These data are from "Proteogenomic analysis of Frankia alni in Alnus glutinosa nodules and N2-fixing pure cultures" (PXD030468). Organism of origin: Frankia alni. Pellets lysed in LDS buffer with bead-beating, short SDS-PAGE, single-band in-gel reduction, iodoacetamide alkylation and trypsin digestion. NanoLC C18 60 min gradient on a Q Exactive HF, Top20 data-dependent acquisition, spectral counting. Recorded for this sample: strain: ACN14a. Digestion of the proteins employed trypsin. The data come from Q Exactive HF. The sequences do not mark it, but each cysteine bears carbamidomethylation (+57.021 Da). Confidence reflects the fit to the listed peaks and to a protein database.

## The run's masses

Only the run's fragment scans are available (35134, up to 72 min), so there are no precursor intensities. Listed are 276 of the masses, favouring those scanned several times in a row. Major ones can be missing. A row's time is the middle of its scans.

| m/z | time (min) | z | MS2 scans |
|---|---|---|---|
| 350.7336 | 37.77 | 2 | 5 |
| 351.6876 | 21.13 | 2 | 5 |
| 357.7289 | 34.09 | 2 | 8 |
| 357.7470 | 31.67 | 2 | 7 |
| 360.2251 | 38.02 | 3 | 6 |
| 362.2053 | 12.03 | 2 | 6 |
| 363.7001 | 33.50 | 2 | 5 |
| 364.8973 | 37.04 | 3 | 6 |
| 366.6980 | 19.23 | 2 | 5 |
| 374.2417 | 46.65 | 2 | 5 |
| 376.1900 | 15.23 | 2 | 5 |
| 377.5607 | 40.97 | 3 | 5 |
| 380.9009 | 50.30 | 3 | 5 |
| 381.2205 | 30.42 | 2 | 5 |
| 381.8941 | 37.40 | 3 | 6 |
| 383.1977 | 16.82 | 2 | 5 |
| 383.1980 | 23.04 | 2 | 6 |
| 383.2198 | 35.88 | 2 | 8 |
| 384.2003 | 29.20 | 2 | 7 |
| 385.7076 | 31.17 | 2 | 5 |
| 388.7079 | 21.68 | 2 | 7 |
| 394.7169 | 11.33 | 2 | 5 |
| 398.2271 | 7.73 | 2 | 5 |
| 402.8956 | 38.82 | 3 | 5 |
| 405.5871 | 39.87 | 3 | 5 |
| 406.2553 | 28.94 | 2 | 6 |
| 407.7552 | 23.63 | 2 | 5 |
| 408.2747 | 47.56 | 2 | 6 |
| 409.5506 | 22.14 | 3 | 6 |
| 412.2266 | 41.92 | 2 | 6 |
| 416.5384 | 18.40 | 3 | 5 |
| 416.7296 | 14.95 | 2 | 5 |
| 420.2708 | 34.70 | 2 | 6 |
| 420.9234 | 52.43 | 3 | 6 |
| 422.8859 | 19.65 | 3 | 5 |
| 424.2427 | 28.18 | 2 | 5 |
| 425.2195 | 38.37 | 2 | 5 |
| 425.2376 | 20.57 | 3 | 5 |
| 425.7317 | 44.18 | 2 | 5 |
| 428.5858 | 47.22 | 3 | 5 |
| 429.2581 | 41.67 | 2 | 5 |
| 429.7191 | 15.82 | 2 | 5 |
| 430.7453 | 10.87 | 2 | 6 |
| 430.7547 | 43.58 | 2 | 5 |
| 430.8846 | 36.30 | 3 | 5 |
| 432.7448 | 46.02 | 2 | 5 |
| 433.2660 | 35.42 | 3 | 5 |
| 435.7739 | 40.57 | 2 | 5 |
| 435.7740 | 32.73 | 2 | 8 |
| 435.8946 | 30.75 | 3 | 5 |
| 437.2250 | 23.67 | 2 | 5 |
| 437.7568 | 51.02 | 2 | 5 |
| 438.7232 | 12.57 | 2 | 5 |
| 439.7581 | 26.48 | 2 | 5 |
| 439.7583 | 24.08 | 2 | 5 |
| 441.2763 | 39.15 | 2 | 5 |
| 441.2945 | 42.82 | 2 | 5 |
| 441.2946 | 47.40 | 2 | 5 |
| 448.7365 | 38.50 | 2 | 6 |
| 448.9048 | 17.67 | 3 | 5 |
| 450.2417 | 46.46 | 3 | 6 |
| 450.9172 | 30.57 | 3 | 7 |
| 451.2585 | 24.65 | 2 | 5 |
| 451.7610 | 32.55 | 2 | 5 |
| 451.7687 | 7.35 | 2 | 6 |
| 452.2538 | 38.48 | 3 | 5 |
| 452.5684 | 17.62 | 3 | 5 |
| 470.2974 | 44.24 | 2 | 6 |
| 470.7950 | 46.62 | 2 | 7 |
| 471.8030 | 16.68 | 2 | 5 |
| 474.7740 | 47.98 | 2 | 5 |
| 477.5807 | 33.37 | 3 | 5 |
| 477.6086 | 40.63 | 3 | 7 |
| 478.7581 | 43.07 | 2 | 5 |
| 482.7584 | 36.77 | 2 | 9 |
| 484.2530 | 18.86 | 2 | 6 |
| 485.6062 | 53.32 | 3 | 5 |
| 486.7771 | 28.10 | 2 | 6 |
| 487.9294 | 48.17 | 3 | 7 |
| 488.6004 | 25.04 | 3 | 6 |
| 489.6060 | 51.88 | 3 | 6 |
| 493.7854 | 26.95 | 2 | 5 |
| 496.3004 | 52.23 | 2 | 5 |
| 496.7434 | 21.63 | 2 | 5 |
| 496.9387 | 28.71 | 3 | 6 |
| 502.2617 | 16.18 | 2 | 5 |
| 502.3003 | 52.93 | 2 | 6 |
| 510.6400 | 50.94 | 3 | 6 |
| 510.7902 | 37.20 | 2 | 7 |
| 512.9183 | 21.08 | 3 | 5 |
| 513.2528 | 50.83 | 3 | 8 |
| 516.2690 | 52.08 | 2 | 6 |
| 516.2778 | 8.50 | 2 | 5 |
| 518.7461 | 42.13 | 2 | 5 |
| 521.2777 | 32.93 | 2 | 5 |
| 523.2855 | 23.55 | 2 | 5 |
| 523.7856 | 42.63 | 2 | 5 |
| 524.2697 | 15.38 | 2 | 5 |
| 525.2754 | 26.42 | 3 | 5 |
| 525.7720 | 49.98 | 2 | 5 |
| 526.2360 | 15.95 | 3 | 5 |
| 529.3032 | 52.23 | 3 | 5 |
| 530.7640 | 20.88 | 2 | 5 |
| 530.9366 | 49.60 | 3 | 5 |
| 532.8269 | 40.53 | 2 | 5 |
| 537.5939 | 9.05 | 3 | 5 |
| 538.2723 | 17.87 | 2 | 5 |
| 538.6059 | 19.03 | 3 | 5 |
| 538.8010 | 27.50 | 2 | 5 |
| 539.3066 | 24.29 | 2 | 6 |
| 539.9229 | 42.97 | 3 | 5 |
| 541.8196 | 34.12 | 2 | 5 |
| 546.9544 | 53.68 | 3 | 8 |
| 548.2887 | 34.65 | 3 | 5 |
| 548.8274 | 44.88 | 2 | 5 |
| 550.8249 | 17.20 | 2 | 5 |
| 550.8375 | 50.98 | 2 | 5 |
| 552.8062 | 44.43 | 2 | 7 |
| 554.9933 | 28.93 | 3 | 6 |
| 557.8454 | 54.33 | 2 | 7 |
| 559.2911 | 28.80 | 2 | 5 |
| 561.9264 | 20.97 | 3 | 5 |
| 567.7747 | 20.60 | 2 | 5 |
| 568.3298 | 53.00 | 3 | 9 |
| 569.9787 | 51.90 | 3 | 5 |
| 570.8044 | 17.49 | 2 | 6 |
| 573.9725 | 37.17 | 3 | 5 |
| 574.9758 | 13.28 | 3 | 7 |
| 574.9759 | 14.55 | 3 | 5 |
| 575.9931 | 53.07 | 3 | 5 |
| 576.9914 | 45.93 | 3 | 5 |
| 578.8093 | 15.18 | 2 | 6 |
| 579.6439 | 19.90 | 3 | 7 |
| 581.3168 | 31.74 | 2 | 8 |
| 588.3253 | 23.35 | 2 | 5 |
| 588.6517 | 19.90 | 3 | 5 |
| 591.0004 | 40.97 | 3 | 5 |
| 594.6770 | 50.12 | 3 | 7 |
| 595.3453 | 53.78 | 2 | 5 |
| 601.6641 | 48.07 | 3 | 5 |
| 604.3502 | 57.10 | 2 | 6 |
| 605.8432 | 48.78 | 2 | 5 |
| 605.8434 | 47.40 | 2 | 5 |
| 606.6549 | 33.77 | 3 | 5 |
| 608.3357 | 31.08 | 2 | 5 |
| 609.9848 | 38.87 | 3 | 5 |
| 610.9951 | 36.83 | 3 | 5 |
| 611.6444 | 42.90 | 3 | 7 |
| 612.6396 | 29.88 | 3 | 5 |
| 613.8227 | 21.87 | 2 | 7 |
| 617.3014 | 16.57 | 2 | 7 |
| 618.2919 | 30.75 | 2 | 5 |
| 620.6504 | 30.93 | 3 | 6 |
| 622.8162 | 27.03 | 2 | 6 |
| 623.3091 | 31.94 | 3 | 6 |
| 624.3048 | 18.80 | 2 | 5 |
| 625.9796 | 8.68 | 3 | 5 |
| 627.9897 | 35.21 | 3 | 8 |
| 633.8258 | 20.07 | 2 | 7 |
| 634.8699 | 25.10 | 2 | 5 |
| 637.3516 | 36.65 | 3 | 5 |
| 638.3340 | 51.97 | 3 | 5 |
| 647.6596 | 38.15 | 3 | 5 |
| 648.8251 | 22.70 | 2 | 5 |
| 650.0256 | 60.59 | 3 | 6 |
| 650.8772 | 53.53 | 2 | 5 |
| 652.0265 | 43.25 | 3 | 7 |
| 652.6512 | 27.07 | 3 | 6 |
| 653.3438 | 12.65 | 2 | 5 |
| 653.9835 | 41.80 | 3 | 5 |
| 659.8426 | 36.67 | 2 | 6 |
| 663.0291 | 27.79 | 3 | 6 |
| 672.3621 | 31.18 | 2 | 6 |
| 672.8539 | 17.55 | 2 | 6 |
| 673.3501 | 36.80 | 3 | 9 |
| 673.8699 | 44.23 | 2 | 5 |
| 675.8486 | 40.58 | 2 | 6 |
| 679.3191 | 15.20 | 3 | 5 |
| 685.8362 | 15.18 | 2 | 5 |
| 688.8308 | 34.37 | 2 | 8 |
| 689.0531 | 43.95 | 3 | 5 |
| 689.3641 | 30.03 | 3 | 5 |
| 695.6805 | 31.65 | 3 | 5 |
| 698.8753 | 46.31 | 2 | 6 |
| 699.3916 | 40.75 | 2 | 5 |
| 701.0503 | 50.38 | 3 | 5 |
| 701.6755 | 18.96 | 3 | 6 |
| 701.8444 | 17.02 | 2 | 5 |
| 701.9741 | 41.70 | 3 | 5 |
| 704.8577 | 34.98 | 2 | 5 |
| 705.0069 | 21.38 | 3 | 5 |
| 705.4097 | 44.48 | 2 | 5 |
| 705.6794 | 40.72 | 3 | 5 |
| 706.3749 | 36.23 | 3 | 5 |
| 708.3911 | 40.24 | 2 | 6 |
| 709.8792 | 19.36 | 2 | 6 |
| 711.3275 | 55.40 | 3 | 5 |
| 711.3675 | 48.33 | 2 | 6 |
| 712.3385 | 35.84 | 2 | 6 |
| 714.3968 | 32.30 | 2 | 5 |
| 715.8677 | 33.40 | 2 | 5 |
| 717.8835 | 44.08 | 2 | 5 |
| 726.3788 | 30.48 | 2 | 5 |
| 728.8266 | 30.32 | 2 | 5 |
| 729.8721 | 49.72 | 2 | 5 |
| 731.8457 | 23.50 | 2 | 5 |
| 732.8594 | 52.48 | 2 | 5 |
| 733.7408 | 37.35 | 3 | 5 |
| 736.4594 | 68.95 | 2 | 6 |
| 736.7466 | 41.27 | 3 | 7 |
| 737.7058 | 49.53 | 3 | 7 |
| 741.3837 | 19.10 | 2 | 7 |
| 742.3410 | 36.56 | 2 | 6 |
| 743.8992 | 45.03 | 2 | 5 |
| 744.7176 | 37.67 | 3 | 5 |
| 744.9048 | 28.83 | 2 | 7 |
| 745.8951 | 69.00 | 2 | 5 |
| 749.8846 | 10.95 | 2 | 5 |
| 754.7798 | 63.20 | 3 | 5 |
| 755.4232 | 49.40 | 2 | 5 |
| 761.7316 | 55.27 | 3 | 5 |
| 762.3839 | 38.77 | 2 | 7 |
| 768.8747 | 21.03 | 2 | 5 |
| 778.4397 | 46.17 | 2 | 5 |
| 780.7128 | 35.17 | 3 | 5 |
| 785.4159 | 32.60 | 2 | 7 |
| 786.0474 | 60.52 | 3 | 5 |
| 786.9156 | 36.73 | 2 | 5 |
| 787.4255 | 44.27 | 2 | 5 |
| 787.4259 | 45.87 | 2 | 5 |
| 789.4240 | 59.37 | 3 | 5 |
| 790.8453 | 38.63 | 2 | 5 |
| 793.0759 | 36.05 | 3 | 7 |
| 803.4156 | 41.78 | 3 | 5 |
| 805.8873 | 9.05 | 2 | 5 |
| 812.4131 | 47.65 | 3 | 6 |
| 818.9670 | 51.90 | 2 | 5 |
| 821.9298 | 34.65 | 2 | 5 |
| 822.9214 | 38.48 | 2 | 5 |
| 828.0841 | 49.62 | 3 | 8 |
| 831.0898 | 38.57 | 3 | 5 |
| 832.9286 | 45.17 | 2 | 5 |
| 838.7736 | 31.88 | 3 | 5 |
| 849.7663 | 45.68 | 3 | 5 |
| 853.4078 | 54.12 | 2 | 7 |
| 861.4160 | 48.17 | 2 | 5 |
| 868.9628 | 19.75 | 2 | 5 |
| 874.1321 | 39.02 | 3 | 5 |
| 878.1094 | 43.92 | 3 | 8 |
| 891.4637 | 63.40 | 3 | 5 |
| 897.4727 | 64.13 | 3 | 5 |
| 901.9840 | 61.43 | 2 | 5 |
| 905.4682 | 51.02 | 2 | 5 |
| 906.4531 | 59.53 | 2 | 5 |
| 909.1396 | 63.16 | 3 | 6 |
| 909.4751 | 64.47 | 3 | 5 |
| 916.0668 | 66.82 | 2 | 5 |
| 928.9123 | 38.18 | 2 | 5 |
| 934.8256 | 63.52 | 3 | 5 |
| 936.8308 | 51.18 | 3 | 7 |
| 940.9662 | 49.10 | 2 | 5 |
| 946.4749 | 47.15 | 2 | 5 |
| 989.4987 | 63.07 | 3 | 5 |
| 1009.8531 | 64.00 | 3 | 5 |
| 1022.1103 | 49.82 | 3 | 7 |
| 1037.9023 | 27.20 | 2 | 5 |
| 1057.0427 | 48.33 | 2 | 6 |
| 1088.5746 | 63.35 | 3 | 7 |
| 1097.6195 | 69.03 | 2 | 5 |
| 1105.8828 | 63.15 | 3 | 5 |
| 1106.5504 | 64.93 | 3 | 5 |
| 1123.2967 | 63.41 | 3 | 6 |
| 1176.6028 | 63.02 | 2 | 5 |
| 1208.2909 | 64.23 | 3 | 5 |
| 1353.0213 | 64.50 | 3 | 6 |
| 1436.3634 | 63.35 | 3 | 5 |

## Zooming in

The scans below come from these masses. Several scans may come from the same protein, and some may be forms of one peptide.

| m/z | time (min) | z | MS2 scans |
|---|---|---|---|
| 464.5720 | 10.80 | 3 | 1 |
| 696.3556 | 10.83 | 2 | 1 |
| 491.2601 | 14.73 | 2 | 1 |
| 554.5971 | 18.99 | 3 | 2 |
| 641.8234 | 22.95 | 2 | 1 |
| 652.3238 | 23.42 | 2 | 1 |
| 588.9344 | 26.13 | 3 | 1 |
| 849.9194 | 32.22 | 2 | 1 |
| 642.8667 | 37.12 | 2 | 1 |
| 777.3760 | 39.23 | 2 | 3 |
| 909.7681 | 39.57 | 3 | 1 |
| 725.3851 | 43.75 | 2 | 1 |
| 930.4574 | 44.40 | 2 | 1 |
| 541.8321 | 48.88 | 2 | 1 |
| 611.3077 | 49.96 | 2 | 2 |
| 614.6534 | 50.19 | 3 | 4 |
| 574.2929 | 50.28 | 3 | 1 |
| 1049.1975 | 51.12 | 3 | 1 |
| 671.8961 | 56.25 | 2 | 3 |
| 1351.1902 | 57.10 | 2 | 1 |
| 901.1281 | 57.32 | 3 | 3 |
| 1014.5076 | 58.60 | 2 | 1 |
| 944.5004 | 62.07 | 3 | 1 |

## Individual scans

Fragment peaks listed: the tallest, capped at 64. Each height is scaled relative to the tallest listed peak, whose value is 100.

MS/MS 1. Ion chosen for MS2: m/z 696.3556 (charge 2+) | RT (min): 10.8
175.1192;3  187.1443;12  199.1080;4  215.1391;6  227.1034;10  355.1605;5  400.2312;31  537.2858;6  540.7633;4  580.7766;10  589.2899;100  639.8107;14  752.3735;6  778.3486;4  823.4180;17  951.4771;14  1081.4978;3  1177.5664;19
Call: ITPEQANTHPQR
Confidence: 0.99
Protein: Serine/threonine specific protein phosphatase (pphA, Q0RB14)
Marked peaks: 175.1192 y1 | 187.1443 a2 | 199.1080 internal TP | 215.1391 b2 | 227.1034 internal PE | 355.1605 internal PEQ | 400.2312 y3 | 537.2858 y4 | 540.7633 y9^2 | 580.7766 y10-NH3^2 | 589.2899 y10^2 | 639.8107 y11^2 | 752.3735 y6 | 823.4180 y7 | 951.4771 y8 | 1177.5664 y10

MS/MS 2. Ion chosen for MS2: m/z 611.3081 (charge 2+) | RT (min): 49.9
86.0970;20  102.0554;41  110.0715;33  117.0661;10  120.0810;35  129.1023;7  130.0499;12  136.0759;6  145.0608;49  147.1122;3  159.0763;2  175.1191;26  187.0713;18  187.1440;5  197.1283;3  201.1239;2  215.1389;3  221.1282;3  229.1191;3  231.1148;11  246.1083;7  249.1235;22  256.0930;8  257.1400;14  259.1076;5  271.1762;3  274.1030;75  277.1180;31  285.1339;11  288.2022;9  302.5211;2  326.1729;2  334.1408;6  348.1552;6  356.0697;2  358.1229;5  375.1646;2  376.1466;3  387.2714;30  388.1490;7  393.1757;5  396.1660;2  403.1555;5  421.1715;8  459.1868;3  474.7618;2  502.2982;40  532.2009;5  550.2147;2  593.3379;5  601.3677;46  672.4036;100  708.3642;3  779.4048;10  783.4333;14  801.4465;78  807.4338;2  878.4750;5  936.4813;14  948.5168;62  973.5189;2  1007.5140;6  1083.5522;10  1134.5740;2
Call: SGEFEAVDVLR
Confidence: 0.99
Protein: Bacterioferritin (bfrA, Q70Z03)
Marked peaks: 86.0970 imm L/I | 102.0554 imm E | 117.0661 a2 | 120.0810 imm F | 145.0608 b2 | 159.0763 internal GE-CO | 175.1191 y1 | 187.0713 internal GE | 246.1083 a3 | 249.1235 internal EF-CO | 256.0930 b3-H2O | 259.1076 internal EF-H2O | 271.1762 y2-NH3 | 274.1030 b3 | 277.1180 internal EF | 288.2022 y2 | 334.1408 internal GEF | 348.1552 internal FEA | 387.2714 y3 | 393.1757 a4 | 421.1715 b4 | 474.7618 y8^2 | 502.2982 y4 | 532.2009 b5-H2O | 550.2147 b5 | 601.3677 y5 | 672.4036 y6 | 783.4333 y7-H2O | 801.4465 y7 | 948.5168 y8 | 1134.5740 y10

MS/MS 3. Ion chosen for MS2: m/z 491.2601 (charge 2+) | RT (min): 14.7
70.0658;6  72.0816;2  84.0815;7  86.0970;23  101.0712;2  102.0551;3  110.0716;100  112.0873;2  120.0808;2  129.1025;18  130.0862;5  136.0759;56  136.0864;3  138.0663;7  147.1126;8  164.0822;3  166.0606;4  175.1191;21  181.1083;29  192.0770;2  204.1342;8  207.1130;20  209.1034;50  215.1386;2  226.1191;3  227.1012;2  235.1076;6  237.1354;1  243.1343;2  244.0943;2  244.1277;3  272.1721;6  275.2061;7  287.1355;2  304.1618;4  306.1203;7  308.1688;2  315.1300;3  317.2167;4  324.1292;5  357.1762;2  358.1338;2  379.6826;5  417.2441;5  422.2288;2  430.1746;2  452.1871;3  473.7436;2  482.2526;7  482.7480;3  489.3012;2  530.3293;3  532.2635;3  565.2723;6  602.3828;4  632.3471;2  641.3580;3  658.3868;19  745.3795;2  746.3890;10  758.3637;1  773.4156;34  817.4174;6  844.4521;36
Call: HADQLIER
Confidence: 0.99
Protein: Bacterioferritin (bfrA, Q70Z03)
Marked peaks: 86.0970 imm L/I | 101.0712 imm Q | 102.0551 imm E | 110.0716 imm H | 112.0873 imm R-NH3 | 175.1191 y1 | 181.1083 a2 | 209.1034 b2 | 215.1386 internal IE-CO | 243.1343 internal IE | 244.0943 internal DQ | 287.1355 y2-NH3 | 304.1618 y2 | 306.1203 b3-H2O | 315.1300 internal ADQ | 324.1292 b3 | 357.1762 internal DQL | 417.2441 y3 | 452.1871 b4 | 482.2526 precursor-H2O^2 | 482.7480 precursor-NH3^2 | 530.3293 y4 | 565.2723 b5 | 641.3580 y5-NH3 | 658.3868 y5 | 773.4156 y6 | 844.4521 y7

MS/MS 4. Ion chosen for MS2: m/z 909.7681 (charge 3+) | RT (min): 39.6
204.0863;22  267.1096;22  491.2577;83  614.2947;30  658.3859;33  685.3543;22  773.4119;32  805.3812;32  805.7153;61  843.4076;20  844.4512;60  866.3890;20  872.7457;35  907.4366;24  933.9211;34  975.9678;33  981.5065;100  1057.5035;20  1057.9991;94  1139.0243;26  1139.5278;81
Relative to scan 3, the neutral mass is about 1745.78 Da heavier. Recurring here: scan 3's y5, y6 and y7.
Call: IAEHYYHESIDEMKHADQLIER
Confidence: 0.90
Protein: Bacterioferritin (bfrA, Q70Z03)
Marked peaks: 267.1096 internal EH | 491.2577 y8^2 | 614.2947 b5 | 658.3859 y5 | 685.3543 y11^2 | 773.4119 y6 | 805.3812 y19^3 | 805.7153 y19^3 M+1 | 844.4512 y7 | 907.4366 y15^2 | 975.9678 y16^2 | 981.5065 y8 | 1057.5035 y17^2 | 1139.0243 y18^2

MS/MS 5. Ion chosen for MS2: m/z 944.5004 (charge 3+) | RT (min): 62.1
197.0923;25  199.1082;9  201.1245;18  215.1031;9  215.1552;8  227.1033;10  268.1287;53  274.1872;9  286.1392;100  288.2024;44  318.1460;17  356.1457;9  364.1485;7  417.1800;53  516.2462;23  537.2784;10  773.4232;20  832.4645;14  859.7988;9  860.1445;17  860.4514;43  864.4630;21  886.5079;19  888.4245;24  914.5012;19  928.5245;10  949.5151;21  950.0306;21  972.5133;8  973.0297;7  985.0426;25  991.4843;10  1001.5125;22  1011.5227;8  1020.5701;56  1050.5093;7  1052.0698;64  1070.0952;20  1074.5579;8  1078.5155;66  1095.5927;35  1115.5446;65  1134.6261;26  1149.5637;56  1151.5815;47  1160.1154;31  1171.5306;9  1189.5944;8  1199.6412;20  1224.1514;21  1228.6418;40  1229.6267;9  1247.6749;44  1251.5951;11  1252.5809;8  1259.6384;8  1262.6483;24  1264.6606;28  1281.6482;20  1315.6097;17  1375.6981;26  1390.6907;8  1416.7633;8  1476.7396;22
Call: FSTPEEVAAAVVLLAGDRSGNITGADLR as its M+2 isotope
Confidence: 0.90
Protein: 3-oxoacyl-[acyl-carrier-protein] reductase (fabG, Q0RS00)
Marked peaks: 288.2024 y2 | 318.1460 b3-H2O | 864.4630 y17^2 | 949.5151 y19^2 | 985.0426 y20^2 | 1020.5701 y21^2 | 1070.0952 y22^2 | 1134.6261 y23^2 | 1247.6749 y25^2 | 1262.6483 b26-H2O^2

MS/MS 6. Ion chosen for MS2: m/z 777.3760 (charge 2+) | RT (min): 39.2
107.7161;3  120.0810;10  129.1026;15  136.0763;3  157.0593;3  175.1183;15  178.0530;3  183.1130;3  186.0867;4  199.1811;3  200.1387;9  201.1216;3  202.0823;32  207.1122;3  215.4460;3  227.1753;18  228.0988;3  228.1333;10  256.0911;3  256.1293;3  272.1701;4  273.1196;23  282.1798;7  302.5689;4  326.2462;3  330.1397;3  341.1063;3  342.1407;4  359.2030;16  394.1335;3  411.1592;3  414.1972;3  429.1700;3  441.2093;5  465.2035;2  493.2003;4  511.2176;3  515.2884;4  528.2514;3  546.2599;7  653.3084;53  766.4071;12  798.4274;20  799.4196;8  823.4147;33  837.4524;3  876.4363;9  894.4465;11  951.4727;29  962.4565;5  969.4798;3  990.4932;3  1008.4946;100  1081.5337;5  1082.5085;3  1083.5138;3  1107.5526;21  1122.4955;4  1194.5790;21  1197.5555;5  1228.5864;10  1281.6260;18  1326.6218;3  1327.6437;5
Call: NLENNGNPWGVSPR
Confidence: 0.99
Protein: 4Fe-4S ferredoxin-type domain-containing protein (FRAAL6636, Q0RBC7)
Marked peaks: 175.1183 y1 | 200.1387 a2 | 228.1333 b2 | 272.1701 y2 | 359.2030 y3 | 515.2884 y5 | 798.4274 y7 | 894.4465 y8-H2O | 951.4727 y9-H2O | 969.4798 y9 | 1083.5138 y10 | 1197.5555 y11 | 1326.6218 y12

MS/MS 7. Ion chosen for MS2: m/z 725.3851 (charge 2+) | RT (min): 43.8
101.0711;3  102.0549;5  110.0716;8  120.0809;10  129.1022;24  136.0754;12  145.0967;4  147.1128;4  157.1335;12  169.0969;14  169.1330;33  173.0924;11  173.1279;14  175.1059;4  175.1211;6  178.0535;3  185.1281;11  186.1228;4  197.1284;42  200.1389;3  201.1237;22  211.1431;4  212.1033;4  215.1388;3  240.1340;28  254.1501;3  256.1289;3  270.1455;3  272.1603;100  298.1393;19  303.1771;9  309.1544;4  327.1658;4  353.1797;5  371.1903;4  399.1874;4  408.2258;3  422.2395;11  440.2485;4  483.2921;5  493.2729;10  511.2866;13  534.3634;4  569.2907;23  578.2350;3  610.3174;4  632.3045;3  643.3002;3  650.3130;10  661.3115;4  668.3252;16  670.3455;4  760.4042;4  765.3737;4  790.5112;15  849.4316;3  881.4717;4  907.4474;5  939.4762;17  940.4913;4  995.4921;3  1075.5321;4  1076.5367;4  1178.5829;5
Call: SLAPAAPATTPAEPVG
Confidence: 0.99
Protein: 4Fe-4S ferredoxin-type domain-containing protein (FRAAL6636, Q0RBC7)
Marked peaks: 102.0549 imm E | 173.1279 a2 | 175.1059 y2 | 201.1237 b2 | 240.1340 internal APA | 254.1501 b3-H2O | 270.1455 internal PAT | 272.1603 b3 | 298.1393 internal PAE | 371.1903 internal PATT | 399.1874 internal TPAE | 408.2258 internal PAAPA | 422.2395 b5-H2O | 440.2485 b5 | 483.2921 a6 | 493.2729 b6-H2O | 511.2866 b6 | 569.2907 y6 | 670.3455 y7 | 881.4717 b10 | 939.4762 y10

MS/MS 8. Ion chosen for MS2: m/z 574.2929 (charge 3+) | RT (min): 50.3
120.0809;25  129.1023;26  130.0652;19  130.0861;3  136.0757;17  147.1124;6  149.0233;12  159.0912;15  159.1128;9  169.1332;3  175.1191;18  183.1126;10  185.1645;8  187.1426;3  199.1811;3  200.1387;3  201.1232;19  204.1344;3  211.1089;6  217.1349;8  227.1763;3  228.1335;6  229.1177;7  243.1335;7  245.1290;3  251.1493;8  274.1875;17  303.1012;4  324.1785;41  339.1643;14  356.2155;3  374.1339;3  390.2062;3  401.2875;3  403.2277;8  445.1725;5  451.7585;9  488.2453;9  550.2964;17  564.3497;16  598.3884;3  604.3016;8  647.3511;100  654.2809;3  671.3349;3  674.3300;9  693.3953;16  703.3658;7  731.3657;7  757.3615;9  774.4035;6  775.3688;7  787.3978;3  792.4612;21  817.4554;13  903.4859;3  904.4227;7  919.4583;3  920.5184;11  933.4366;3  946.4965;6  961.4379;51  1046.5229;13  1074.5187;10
Call: TRTEWTEGLPFEVR
Confidence: 0.99
Protein: 4Fe-4S ferredoxin-type domain-containing protein (FRAAL6636, Q0RBC7)
Marked peaks: 120.0809 imm F | 159.0912 imm W | 175.1191 y1 | 217.1349 internal PF-CO | 245.1290 internal PF | 274.1875 y2 | 324.1785 y5^2 | 403.2277 y3 | 488.2453 b4 | 550.2964 y4 | 647.3511 y5 | 674.3300 b5 | 757.3615 b6-H2O | 775.3688 b6 | 817.4554 y7 | 904.4227 b7 | 933.4366 a8 | 946.4965 y8 | 961.4379 b8 | 1046.5229 a9 | 1074.5187 b9
Probable second peptide in the scan: EVQVEYLLR (2+), giving 229.1177 b2 | 401.2875 y3 | 564.3497 y4 | 693.3953 y5 | 792.4612 y6 | 920.5184 y7

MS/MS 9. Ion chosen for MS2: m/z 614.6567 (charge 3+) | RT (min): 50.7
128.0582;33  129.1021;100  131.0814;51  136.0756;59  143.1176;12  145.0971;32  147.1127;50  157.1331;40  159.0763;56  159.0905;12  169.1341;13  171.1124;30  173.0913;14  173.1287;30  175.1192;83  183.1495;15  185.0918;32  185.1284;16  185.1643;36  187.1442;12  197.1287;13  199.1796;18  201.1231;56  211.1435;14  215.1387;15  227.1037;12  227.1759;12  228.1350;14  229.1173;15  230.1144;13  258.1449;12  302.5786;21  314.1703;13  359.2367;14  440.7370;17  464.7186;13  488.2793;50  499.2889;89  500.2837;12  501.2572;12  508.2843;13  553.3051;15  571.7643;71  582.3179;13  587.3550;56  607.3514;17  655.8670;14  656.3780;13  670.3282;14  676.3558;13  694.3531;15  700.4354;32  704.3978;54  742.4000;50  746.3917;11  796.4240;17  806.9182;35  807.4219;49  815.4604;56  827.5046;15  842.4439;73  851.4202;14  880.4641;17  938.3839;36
Call: SAAEHREFVDLVEALR
Confidence: 0.99
Protein: Acyl-coenzyme A thioesterase THEM4 (FRAAL4781, Q0RGG5)
Marked peaks: 131.0814 a2 | 159.0763 b2 | 175.1192 y1 | 230.1144 b3 | 314.1703 internal EAL | 359.2367 y3 | 464.7186 b8^2 | 488.2793 y4 | 571.7643 b10^2 | 587.3550 y5 | 700.4354 y6 | 742.4000 y12^2 | 806.9182 y13^2 | 807.4219 y13^2 M+1 | 815.4604 y7 | 842.4439 y14^2

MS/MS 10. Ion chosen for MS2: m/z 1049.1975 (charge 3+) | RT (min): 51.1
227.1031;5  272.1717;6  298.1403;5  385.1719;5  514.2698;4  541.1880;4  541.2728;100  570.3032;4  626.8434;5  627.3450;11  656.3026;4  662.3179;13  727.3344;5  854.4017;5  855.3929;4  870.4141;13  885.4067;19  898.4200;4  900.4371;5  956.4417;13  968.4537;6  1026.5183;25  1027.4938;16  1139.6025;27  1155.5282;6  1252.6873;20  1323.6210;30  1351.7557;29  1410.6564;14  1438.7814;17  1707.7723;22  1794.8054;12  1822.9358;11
Call: LREIDGADGVLIVSPEASPAGAAAGTADPGDRP
Confidence: 0.99
Protein: PyrR bifunctional protein (pyrR, Q0RF76)
Marked peaks: 227.1031 internal PE | 272.1717 y2 | 298.1403 internal PEA | 385.1719 internal SPEA | 541.2728 y5 | 570.3032 b11^2 | 626.8434 b12^2 | 627.3450 b5 | 656.3026 y6 | 662.3179 y15^2 | 727.3344 y7 | 854.4017 y19^2 | 885.4067 y9 | 956.4417 y10 | 1026.5183 b10 | 1027.4938 y11 | 1139.6025 b11 | 1155.5282 y13 | 1252.6873 b12 | 1323.6210 y15 | 1351.7557 b13 | 1410.6564 y16 | 1438.7814 b14 | 1707.7723 y19 | 1794.8054 y20 | 1822.9358 b18

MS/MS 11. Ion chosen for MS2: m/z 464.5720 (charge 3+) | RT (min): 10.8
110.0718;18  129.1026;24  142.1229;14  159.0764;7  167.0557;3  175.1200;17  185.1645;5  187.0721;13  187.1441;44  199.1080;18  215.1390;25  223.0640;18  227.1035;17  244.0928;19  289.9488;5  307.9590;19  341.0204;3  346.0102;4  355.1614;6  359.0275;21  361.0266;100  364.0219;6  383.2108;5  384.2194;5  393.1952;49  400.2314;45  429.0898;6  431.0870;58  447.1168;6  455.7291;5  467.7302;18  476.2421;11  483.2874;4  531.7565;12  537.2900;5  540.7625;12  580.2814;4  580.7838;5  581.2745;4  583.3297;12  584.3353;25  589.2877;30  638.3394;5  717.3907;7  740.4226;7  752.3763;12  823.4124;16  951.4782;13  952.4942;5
The same neutral mass as scan 1, at another charge and at about the same time. Recurring here: that scan's y1, y3, y4, y6, y7, y8, y9^2 and y10^2.
Call: ITPEQANTHPQR
Confidence: 0.99
Protein: Serine/threonine specific protein phosphatase (pphA, Q0RB14)
Marked peaks: 110.0718 imm H | 175.1200 y1 | 187.1441 a2 | 215.1390 b2 | 355.1614 internal PEQ | 393.1952 y10^3 | 400.2314 y3 | 467.7302 y8-NH3^2 | 476.2421 y8^2 | 531.7565 y9-H2O^2 | 537.2900 y4 | 540.7625 y9^2 | 580.2814 y10-H2O^2 | 580.7838 y10-NH3^2 | 589.2877 y10^2 | 638.3394 y5 | 752.3763 y6 | 823.4124 y7 | 951.4782 y8

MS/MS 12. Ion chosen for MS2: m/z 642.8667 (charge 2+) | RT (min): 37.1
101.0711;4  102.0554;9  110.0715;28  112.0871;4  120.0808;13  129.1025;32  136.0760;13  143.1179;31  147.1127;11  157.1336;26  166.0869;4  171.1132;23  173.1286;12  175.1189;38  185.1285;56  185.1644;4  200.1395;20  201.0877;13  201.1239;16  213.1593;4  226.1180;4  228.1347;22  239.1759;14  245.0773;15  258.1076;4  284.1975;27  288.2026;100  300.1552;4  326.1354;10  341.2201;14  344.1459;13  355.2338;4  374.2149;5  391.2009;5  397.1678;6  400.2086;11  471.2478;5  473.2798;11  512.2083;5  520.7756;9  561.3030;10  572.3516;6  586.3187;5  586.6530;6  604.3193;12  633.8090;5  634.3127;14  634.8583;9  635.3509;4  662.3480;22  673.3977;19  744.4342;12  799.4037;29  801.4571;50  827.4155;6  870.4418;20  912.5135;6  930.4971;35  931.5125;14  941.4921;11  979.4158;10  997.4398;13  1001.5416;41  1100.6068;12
Call: ALVAEGATVVAGAR
Confidence: 0.99
Protein: 3-oxoacyl-[acyl-carrier-protein] reductase (fabG, Q0RS00)
Marked peaks: 102.0554 imm E | 112.0871 imm R-NH3 | 157.1336 a2 | 175.1189 y1 | 185.1285 b2 | 228.1347 internal VAG | 258.1076 internal AEG | 284.1975 b3 | 300.1552 internal VAE | 355.2338 b4 | 374.2149 y4 | 473.2798 y5 | 572.3516 y6 | 673.3977 y7 | 744.4342 y8 | 801.4571 y9 | 930.4971 y10 | 1001.5416 y11 | 1100.6068 y12

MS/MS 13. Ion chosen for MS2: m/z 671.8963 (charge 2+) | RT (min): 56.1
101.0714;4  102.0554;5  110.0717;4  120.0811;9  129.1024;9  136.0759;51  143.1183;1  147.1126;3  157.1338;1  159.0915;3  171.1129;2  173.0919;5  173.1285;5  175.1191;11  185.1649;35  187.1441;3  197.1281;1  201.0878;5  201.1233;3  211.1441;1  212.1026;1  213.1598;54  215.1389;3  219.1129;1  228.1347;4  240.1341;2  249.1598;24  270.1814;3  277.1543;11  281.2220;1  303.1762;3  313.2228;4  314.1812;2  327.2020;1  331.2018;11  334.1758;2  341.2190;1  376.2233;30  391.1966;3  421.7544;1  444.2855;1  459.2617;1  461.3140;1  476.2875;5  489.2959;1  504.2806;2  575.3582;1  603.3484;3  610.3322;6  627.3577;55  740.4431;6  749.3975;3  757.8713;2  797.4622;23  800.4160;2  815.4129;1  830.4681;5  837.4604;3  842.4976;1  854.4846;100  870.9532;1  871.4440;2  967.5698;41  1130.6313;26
Call: VLYLGGLPNLQR
Confidence: 0.99
Protein: Bacterioferritin (bfrA, Q70Z03)
Marked peaks: 101.0714 imm Q | 136.0759 imm Y | 143.1183 internal LG-CO | 171.1129 internal LG | 175.1191 y1 | 185.1649 a2 | 211.1441 internal LP | 212.1026 internal PN | 213.1598 b2 | 228.1347 internal NL | 249.1598 internal LY-CO | 277.1543 internal LY | 303.1762 y2 | 334.1758 internal YLG | 341.2190 internal LGGL | 376.2233 b3 | 391.1966 internal YLGG | 575.3582 a6 | 603.3484 b6 | 610.3322 y5-NH3 | 627.3577 y5 | 740.4431 y6 | 797.4622 y7 | 837.4604 y8-NH3 | 854.4846 y8 | 967.5698 y9 | 1130.6313 y10

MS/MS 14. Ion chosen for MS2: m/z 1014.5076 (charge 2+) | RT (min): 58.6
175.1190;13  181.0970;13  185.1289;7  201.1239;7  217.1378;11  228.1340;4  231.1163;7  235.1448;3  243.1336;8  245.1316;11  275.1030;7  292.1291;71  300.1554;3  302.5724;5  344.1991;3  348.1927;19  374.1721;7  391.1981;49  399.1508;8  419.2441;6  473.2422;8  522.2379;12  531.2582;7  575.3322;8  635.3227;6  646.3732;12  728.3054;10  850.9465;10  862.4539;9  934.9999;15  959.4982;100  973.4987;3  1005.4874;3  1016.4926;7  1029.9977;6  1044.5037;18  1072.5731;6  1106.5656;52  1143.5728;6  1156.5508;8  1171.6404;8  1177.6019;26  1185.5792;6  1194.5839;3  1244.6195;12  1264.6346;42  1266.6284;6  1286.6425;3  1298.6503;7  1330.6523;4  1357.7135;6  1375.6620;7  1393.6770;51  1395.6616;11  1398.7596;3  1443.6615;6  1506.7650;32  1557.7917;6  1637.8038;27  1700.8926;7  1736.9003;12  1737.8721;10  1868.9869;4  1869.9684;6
Call: YQVMIESAFPSEAGVMLR
Confidence: 0.99
Protein: 4Fe-4S ferredoxin-type domain-containing protein (FRAAL6636, Q0RBC7)
Marked peaks: 175.1190 y1 | 217.1378 internal MI-CO | 228.1340 internal QV | 231.1163 internal VM | 243.1336 internal IE | 245.1316 internal MI | 275.1030 b2-NH3 | 292.1291 b2 | 344.1991 internal VMI | 374.1721 b3-NH3 | 391.1981 b3 | 419.2441 y3 | 473.2422 internal VMIE | 522.2379 b4 | 575.3322 y5 | 635.3227 b5 | 646.3732 y6 | 959.4982 y9 | 1005.4874 precursor-H2O^2 | 1106.5656 y10 | 1177.6019 y11 | 1264.6346 y12 | 1375.6620 y13-H2O | 1393.6770 y13 | 1506.7650 y14 | 1637.8038 y15

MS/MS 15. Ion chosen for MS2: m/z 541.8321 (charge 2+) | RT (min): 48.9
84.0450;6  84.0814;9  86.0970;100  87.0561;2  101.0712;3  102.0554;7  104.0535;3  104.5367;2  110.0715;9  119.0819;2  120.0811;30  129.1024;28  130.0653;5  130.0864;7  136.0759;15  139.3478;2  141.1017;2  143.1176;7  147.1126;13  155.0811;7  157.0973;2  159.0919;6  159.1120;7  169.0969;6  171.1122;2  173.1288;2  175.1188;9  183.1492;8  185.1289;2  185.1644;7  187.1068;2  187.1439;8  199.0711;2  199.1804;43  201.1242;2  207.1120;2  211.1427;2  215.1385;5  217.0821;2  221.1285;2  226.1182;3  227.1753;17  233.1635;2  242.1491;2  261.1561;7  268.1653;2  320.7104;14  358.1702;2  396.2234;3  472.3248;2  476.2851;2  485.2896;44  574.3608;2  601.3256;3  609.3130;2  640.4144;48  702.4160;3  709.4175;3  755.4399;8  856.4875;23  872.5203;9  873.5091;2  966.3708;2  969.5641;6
Call: unknown

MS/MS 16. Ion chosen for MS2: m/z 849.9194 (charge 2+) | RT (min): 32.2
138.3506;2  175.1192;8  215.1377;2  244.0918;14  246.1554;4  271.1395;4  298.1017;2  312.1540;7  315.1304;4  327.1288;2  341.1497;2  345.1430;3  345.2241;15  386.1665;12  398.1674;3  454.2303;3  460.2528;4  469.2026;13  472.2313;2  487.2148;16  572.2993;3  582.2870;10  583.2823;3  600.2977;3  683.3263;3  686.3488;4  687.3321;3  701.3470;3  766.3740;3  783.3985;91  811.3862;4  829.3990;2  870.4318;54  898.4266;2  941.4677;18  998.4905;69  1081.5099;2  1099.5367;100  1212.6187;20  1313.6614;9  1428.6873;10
Call: AAQDTITGASPPEDVAR
Confidence: 0.99
Protein: Acyl-coenzyme A thioesterase THEM4 (FRAAL4781, Q0RGG5)
Marked peaks: 175.1192 y1 | 215.1377 internal TI | 244.0918 internal QD | 246.1554 y2 | 271.1395 b3 | 315.1304 internal AQD | 327.1288 internal QDT-H2O | 345.1430 internal QDT | 345.2241 y3 | 386.1665 b4 | 460.2528 y4 | 469.2026 b5-H2O | 487.2148 b5 | 572.2993 a6 | 582.2870 b6-H2O | 600.2977 b6 | 686.3488 y6 | 701.3470 b7 | 766.3740 y7-NH3 | 783.3985 y7 | 811.3862 b9-H2O | 829.3990 b9 | 870.4318 y8 | 898.4266 b10-H2O | 941.4677 y9 | 998.4905 y10 | 1099.5367 y11 | 1212.6187 y12 | 1313.6614 y13 | 1428.6873 y14

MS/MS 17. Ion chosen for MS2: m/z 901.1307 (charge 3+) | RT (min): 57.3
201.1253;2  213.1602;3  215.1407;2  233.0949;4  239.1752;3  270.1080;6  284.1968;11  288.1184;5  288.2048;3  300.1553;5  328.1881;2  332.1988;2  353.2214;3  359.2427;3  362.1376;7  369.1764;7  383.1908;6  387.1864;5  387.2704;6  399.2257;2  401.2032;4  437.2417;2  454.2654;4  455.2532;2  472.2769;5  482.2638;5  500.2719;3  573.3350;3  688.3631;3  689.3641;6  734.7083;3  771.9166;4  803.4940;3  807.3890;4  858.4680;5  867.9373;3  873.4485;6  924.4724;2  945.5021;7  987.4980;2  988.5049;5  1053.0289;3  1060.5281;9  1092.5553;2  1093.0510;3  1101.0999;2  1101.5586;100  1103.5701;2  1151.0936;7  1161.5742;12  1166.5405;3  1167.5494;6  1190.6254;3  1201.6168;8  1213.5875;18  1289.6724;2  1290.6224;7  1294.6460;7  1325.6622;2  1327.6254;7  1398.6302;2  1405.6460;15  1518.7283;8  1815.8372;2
Call: IGETVPEQLEIDRSGEFEAVDVLR
Confidence: 0.90
Protein: Bacterioferritin (bfrA, Q70Z03)
Marked peaks: 201.1253 internal TV | 213.1602 internal VL | 270.1080 internal GET-H2O | 288.1184 internal GET | 288.2048 y2 | 300.1553 b3 | 328.1881 y6-NH3^2 | 383.1908 b4-H2O | 387.1864 internal GETV | 387.2704 y3 | 401.2032 b4 | 472.2769 a5 | 482.2638 b5-H2O | 500.2719 b5 | 689.3641 y12^2 | 867.9373 y15^2 | 924.4724 y16^2 | 988.5049 y17^2 | 1053.0289 y18^2 | 1060.5281 y9-NH3 | 1092.5553 y19-H2O^2 | 1093.0510 y19-NH3^2 | 1101.5586 y19^2 | 1151.0936 y20^2 | 1201.6168 y21^2 | 1294.6460 y23^2

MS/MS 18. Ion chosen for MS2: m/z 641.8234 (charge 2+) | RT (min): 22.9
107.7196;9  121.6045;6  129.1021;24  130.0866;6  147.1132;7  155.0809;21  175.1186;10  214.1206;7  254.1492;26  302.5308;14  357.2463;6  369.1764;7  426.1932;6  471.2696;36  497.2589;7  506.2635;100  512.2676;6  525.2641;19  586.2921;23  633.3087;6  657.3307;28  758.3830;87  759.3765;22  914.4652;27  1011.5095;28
Call: VGDPGVTADAGPAR
Confidence: 0.99
Protein: Phosphoribosyl-AMP cyclohydrolase (hisI, Q0RFX5)
Marked peaks: 129.1021 a2 | 155.0809 internal PG | 175.1186 y1 | 254.1492 internal PGV | 369.1764 b4 | 426.1932 b5 | 471.2696 y5 | 497.2589 y11-H2O^2 | 506.2635 y11^2 | 525.2641 b6 | 586.2921 y6 | 633.3087 precursor-NH3^2 | 657.3307 y7 | 758.3830 y8 | 914.4652 y10 | 1011.5095 y11

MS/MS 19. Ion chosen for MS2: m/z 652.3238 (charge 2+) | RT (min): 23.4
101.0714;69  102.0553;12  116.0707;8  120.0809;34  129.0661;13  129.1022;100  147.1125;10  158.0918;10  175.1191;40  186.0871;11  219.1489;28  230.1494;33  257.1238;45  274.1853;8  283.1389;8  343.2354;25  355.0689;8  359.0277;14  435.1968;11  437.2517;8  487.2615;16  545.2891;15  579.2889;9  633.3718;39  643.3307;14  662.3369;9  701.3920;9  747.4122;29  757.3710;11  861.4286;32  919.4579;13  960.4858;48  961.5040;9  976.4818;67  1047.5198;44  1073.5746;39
Call: AGQAGGDNPVYVR
Confidence: 0.99
Protein: GH26 domain-containing protein (FRAAL0656, Q0RSX4)
Marked peaks: 101.0714 a2 | 129.0661 b2 | 158.0918 y1-NH3 | 175.1191 y1 | 186.0871 internal GQ | 257.1238 b3 | 274.1853 y2 | 437.2517 y3 | 579.2889 y11-H2O^2 | 633.3718 y5 | 747.4122 y6 | 919.4579 y8 | 976.4818 y9 | 1047.5198 y10

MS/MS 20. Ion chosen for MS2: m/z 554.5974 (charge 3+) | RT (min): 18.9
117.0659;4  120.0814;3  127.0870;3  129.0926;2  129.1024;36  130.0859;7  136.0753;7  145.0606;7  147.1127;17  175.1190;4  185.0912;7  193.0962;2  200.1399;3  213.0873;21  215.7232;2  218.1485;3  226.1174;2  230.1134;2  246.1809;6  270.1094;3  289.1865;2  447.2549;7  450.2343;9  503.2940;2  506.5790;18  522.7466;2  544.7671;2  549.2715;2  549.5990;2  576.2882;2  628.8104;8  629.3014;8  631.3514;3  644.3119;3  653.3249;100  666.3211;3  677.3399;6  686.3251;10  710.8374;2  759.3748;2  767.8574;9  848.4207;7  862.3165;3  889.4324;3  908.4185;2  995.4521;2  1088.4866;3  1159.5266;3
Call: SGPDPRYPDTESAAAK
Confidence: 0.99
Protein: Serine/threonine specific protein phosphatase (pphA, Q0RB14)
Marked peaks: 117.0659 a2 | 129.1024 y1-H2O | 130.0859 y1-NH3 | 136.0753 imm Y | 145.0606 b2 | 147.1127 y1 | 185.0912 internal PD-CO | 200.1399 y2-H2O | 213.0873 internal PD | 218.1485 y2 | 230.1134 internal SAA | 270.1094 internal GPD | 289.1865 y3 | 447.2549 y5 | 506.5790 y14^3 | 629.3014 internal PDPRY | 644.3119 y12-H2O^2 | 653.3249 y12^2 | 677.3399 y7 | 710.8374 y13^2 | 889.4324 y9

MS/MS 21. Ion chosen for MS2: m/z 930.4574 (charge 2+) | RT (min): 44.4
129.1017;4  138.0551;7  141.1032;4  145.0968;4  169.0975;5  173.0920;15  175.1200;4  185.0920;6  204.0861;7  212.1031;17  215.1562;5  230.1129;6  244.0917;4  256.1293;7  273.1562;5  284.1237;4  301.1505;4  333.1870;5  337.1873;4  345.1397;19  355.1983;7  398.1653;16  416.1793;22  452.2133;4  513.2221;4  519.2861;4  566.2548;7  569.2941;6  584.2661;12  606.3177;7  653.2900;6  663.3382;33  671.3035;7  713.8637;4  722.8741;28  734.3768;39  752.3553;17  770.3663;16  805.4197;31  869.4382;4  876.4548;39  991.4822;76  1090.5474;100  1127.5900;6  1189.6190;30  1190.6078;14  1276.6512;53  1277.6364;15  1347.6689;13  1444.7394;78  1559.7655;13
Call: ATGADPASVVDAAAGSSVTGR
Confidence: 0.99
Protein: 3-oxoacyl-[acyl-carrier-protein] reductase (fabG, Q0RS00)
Marked peaks: 141.1032 internal PA-CO | 145.0968 a2 | 169.0975 internal PA | 173.0920 b2 | 175.1200 y1 | 212.1031 b3-H2O | 230.1129 b3 | 244.0917 internal GAD | 256.1293 internal PAS | 273.1562 a4 | 284.1237 internal ADP | 301.1505 b4 | 333.1870 y3 | 345.1397 internal TGAD | 355.1983 internal PASV | 398.1653 b5-H2O | 416.1793 b5 | 513.2221 b6 | 519.2861 y5 | 566.2548 b7-H2O | 569.2941 internal PASVVD | 584.2661 b7 | 606.3177 y6 | 653.2900 b8-H2O | 663.3382 y7 | 671.3035 b8 | 713.8637 y16-H2O^2 | 722.8741 y16^2 | 734.3768 y8 | 752.3553 b9-H2O | 770.3663 b9 | 805.4197 y9 | 869.4382 b10 | 876.4548 y10 | 991.4822 y11 | 1090.5474 y12 | 1189.6190 y13 | 1276.6512 y14 | 1347.6689 y15 | 1444.7394 y16 | 1559.7655 y17

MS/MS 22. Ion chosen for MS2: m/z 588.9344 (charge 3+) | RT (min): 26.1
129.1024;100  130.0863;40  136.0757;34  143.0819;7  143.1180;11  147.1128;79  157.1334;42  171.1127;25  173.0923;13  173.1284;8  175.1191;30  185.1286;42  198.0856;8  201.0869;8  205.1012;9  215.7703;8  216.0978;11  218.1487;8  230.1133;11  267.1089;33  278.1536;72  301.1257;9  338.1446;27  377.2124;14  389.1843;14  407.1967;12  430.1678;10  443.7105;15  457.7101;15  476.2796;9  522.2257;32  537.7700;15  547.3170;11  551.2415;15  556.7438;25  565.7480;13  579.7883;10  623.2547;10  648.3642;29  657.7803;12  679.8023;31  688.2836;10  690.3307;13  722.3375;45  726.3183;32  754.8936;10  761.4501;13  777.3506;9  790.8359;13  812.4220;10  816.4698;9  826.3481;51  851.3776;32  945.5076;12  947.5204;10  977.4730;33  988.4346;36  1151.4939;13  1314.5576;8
Call: IAEHYYHESIDEMK
Confidence: 0.99
Protein: Bacterioferritin (bfrA, Q70Z03)
Marked peaks: 129.1024 y1-H2O | 130.0863 y1-NH3 | 136.0757 imm Y | 147.1128 y1 | 157.1334 a2 | 173.0923 internal AE-CO | 185.1286 b2 | 201.0869 internal AE | 267.1089 internal EH | 278.1536 y2 | 338.1446 internal AEH | 389.1843 b6^2 | 407.1967 y3 | 430.1678 internal EHY | 457.7101 b7^2 | 522.2257 y4 | 551.2415 y13^3 | 556.7438 b9-H2O^2 | 565.7480 b9^2 | 657.7803 y10^2 | 679.8023 b11^2 | 722.3375 y6 | 726.3183 y11^2 | 777.3506 b6 | 790.8359 y12^2 | 826.3481 y13^2 | 851.3776 y7 | 988.4346 y8 | 1151.4939 y9 | 1314.5576 y10

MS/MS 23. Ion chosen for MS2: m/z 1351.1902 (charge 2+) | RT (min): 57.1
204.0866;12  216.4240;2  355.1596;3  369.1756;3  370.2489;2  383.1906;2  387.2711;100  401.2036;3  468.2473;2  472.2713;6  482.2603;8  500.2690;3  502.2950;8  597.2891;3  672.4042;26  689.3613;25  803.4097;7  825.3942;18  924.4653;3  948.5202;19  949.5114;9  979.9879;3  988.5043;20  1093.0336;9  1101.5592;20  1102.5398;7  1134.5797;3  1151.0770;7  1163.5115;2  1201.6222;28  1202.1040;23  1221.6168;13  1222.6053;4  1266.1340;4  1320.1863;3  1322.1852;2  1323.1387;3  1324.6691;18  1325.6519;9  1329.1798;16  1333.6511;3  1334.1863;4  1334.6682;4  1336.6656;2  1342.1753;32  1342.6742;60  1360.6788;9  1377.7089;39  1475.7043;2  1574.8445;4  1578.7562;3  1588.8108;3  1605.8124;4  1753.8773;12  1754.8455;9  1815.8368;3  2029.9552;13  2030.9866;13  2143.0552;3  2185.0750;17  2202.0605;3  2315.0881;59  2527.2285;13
Same neutral mass as scan 17, in a different charge state and at about the same time. Shared peaks include scan 17's b5, y3, y12^2, y16^2, y17^2, y19^2, y20^2 and y21^2.
Call: IGETVPEQLEIDRSGEFEAVDVLR
Confidence: 0.99
Protein: Bacterioferritin (bfrA, Q70Z03)
Marked peaks: 355.1596 internal PEQ | 370.2489 y3-NH3 | 383.1906 b4-H2O | 387.2711 y3 | 401.2036 b4 | 468.2473 internal PEQL | 482.2603 b5-H2O | 500.2690 b5 | 502.2950 y4 | 597.2891 internal PEQLE | 672.4042 y6 | 689.3613 y12^2 | 803.4097 y14^2 | 924.4653 y16^2 | 948.5202 y8 | 949.5114 b9-H2O | 979.9879 y17-NH3^2 | 988.5043 y17^2 | 1093.0336 y19-NH3^2 | 1101.5592 y19^2 | 1134.5797 y10 | 1151.0770 y20^2 | 1201.6222 y21^2 | 1221.6168 y11 | 1266.1340 y22^2 | 1324.6691 b12 | 1342.1753 precursor-H2O^2 | 1342.6742 precursor-NH3^2 | 1360.6788 y12-NH3 | 1377.7089 y12 | 1475.7043 y13-NH3 | 1588.8108 y14-NH3 | 1605.8124 y14 | 1753.8773 b16 | 2029.9552 b18 | 2185.0750 y19-NH3 | 2202.0605 y19 | 2315.0881 b21 | 2527.2285 b23

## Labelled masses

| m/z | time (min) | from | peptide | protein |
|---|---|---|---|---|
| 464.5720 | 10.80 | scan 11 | ITPEQANTHPQR | pphA |
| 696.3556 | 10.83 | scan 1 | ITPEQANTHPQR | pphA |
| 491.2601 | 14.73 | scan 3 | HADQLIER | bfrA |
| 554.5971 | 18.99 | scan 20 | SGPDPRYPDTESAAAK | pphA |
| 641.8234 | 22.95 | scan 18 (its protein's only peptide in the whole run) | VGDPGVTADAGPAR | hisI (rests on one peptide) |
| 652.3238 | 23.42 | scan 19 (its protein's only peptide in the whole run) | AGQAGGDNPVYVR | GH26 domain-containing protein (Q0RSX4) (rests on one peptide) |
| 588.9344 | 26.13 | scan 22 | IAEHYYHESIDEMK | bfrA |
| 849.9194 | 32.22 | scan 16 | AAQDTITGASPPEDVAR | Acyl-coenzyme A thioesterase THEM4 (Q0RGG5) |
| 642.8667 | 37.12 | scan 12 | ALVAEGATVVAGAR | fabG |
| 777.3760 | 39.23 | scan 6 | NLENNGNPWGVSPR | 4Fe-4S ferredoxin-type domain-containing protein (Q0RBC7) |
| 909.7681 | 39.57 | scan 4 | IAEHYYHESIDEMKHADQLIER | bfrA |
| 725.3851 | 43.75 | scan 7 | SLAPAAPATTPAEPVG | 4Fe-4S ferredoxin-type domain-containing protein (Q0RBC7) |
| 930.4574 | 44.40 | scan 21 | ATGADPASVVDAAAGSSVTGR | fabG |
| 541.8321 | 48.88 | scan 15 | not assigned | - |
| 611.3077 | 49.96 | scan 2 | SGEFEAVDVLR | bfrA |
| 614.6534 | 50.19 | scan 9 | SAAEHREFVDLVEALR | Acyl-coenzyme A thioesterase THEM4 (Q0RGG5) |
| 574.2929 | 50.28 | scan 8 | TRTEWTEGLPFEVR | 4Fe-4S ferredoxin-type domain-containing protein (Q0RBC7) |
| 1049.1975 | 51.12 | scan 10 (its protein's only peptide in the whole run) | LREIDGADGVLIVSPEASPAGAAAGTADPGDRP | pyrR (rests on one peptide) |
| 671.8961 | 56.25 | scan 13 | VLYLGGLPNLQR | bfrA |
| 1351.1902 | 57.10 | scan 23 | IGETVPEQLEIDRSGEFEAVDVLR | bfrA |
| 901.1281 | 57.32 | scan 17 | IGETVPEQLEIDRSGEFEAVDVLR | bfrA |
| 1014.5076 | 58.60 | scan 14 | YQVMIESAFPSEAGVMLR | 4Fe-4S ferredoxin-type domain-containing protein (Q0RBC7) |
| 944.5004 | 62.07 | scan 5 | FSTPEEVAAAVVLLAGDRSGNITGADLR as its M+2 isotope | fabG |

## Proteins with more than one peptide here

- Scans 1, 11 and 20: 2 peptides of Serine/threonine specific protein phosphatase (pphA, Q0RB14). These scans cover residues 113-124 and 234-249 of its 444 residues.
- Scans 2, 3, 4, 13, 17, 22 and 23: 6 peptides of Bacterioferritin (bfrA, Q70Z03). These scans cover residues 42-75 and 81-104 of its 160 residues.
- Scans 5, 12 and 21: 3 peptides of 3-oxoacyl-[acyl-carrier-protein] reductase (fabG, Q0RS00). These scans cover residues 26-39 and 202-250 of its 259 residues.
- Scans 6, 7, 8 and 14: 4 peptides of 4Fe-4S ferredoxin-type domain-containing protein (FRAAL6636, Q0RBC7). These scans cover residues 419-464 and 718-733 of its 733 residues.
- Scans 9 and 16: 2 peptides of Acyl-coenzyme A thioesterase THEM4 (FRAAL4781, Q0RGG5). These scans cover residues 3-35 of its 191 residues.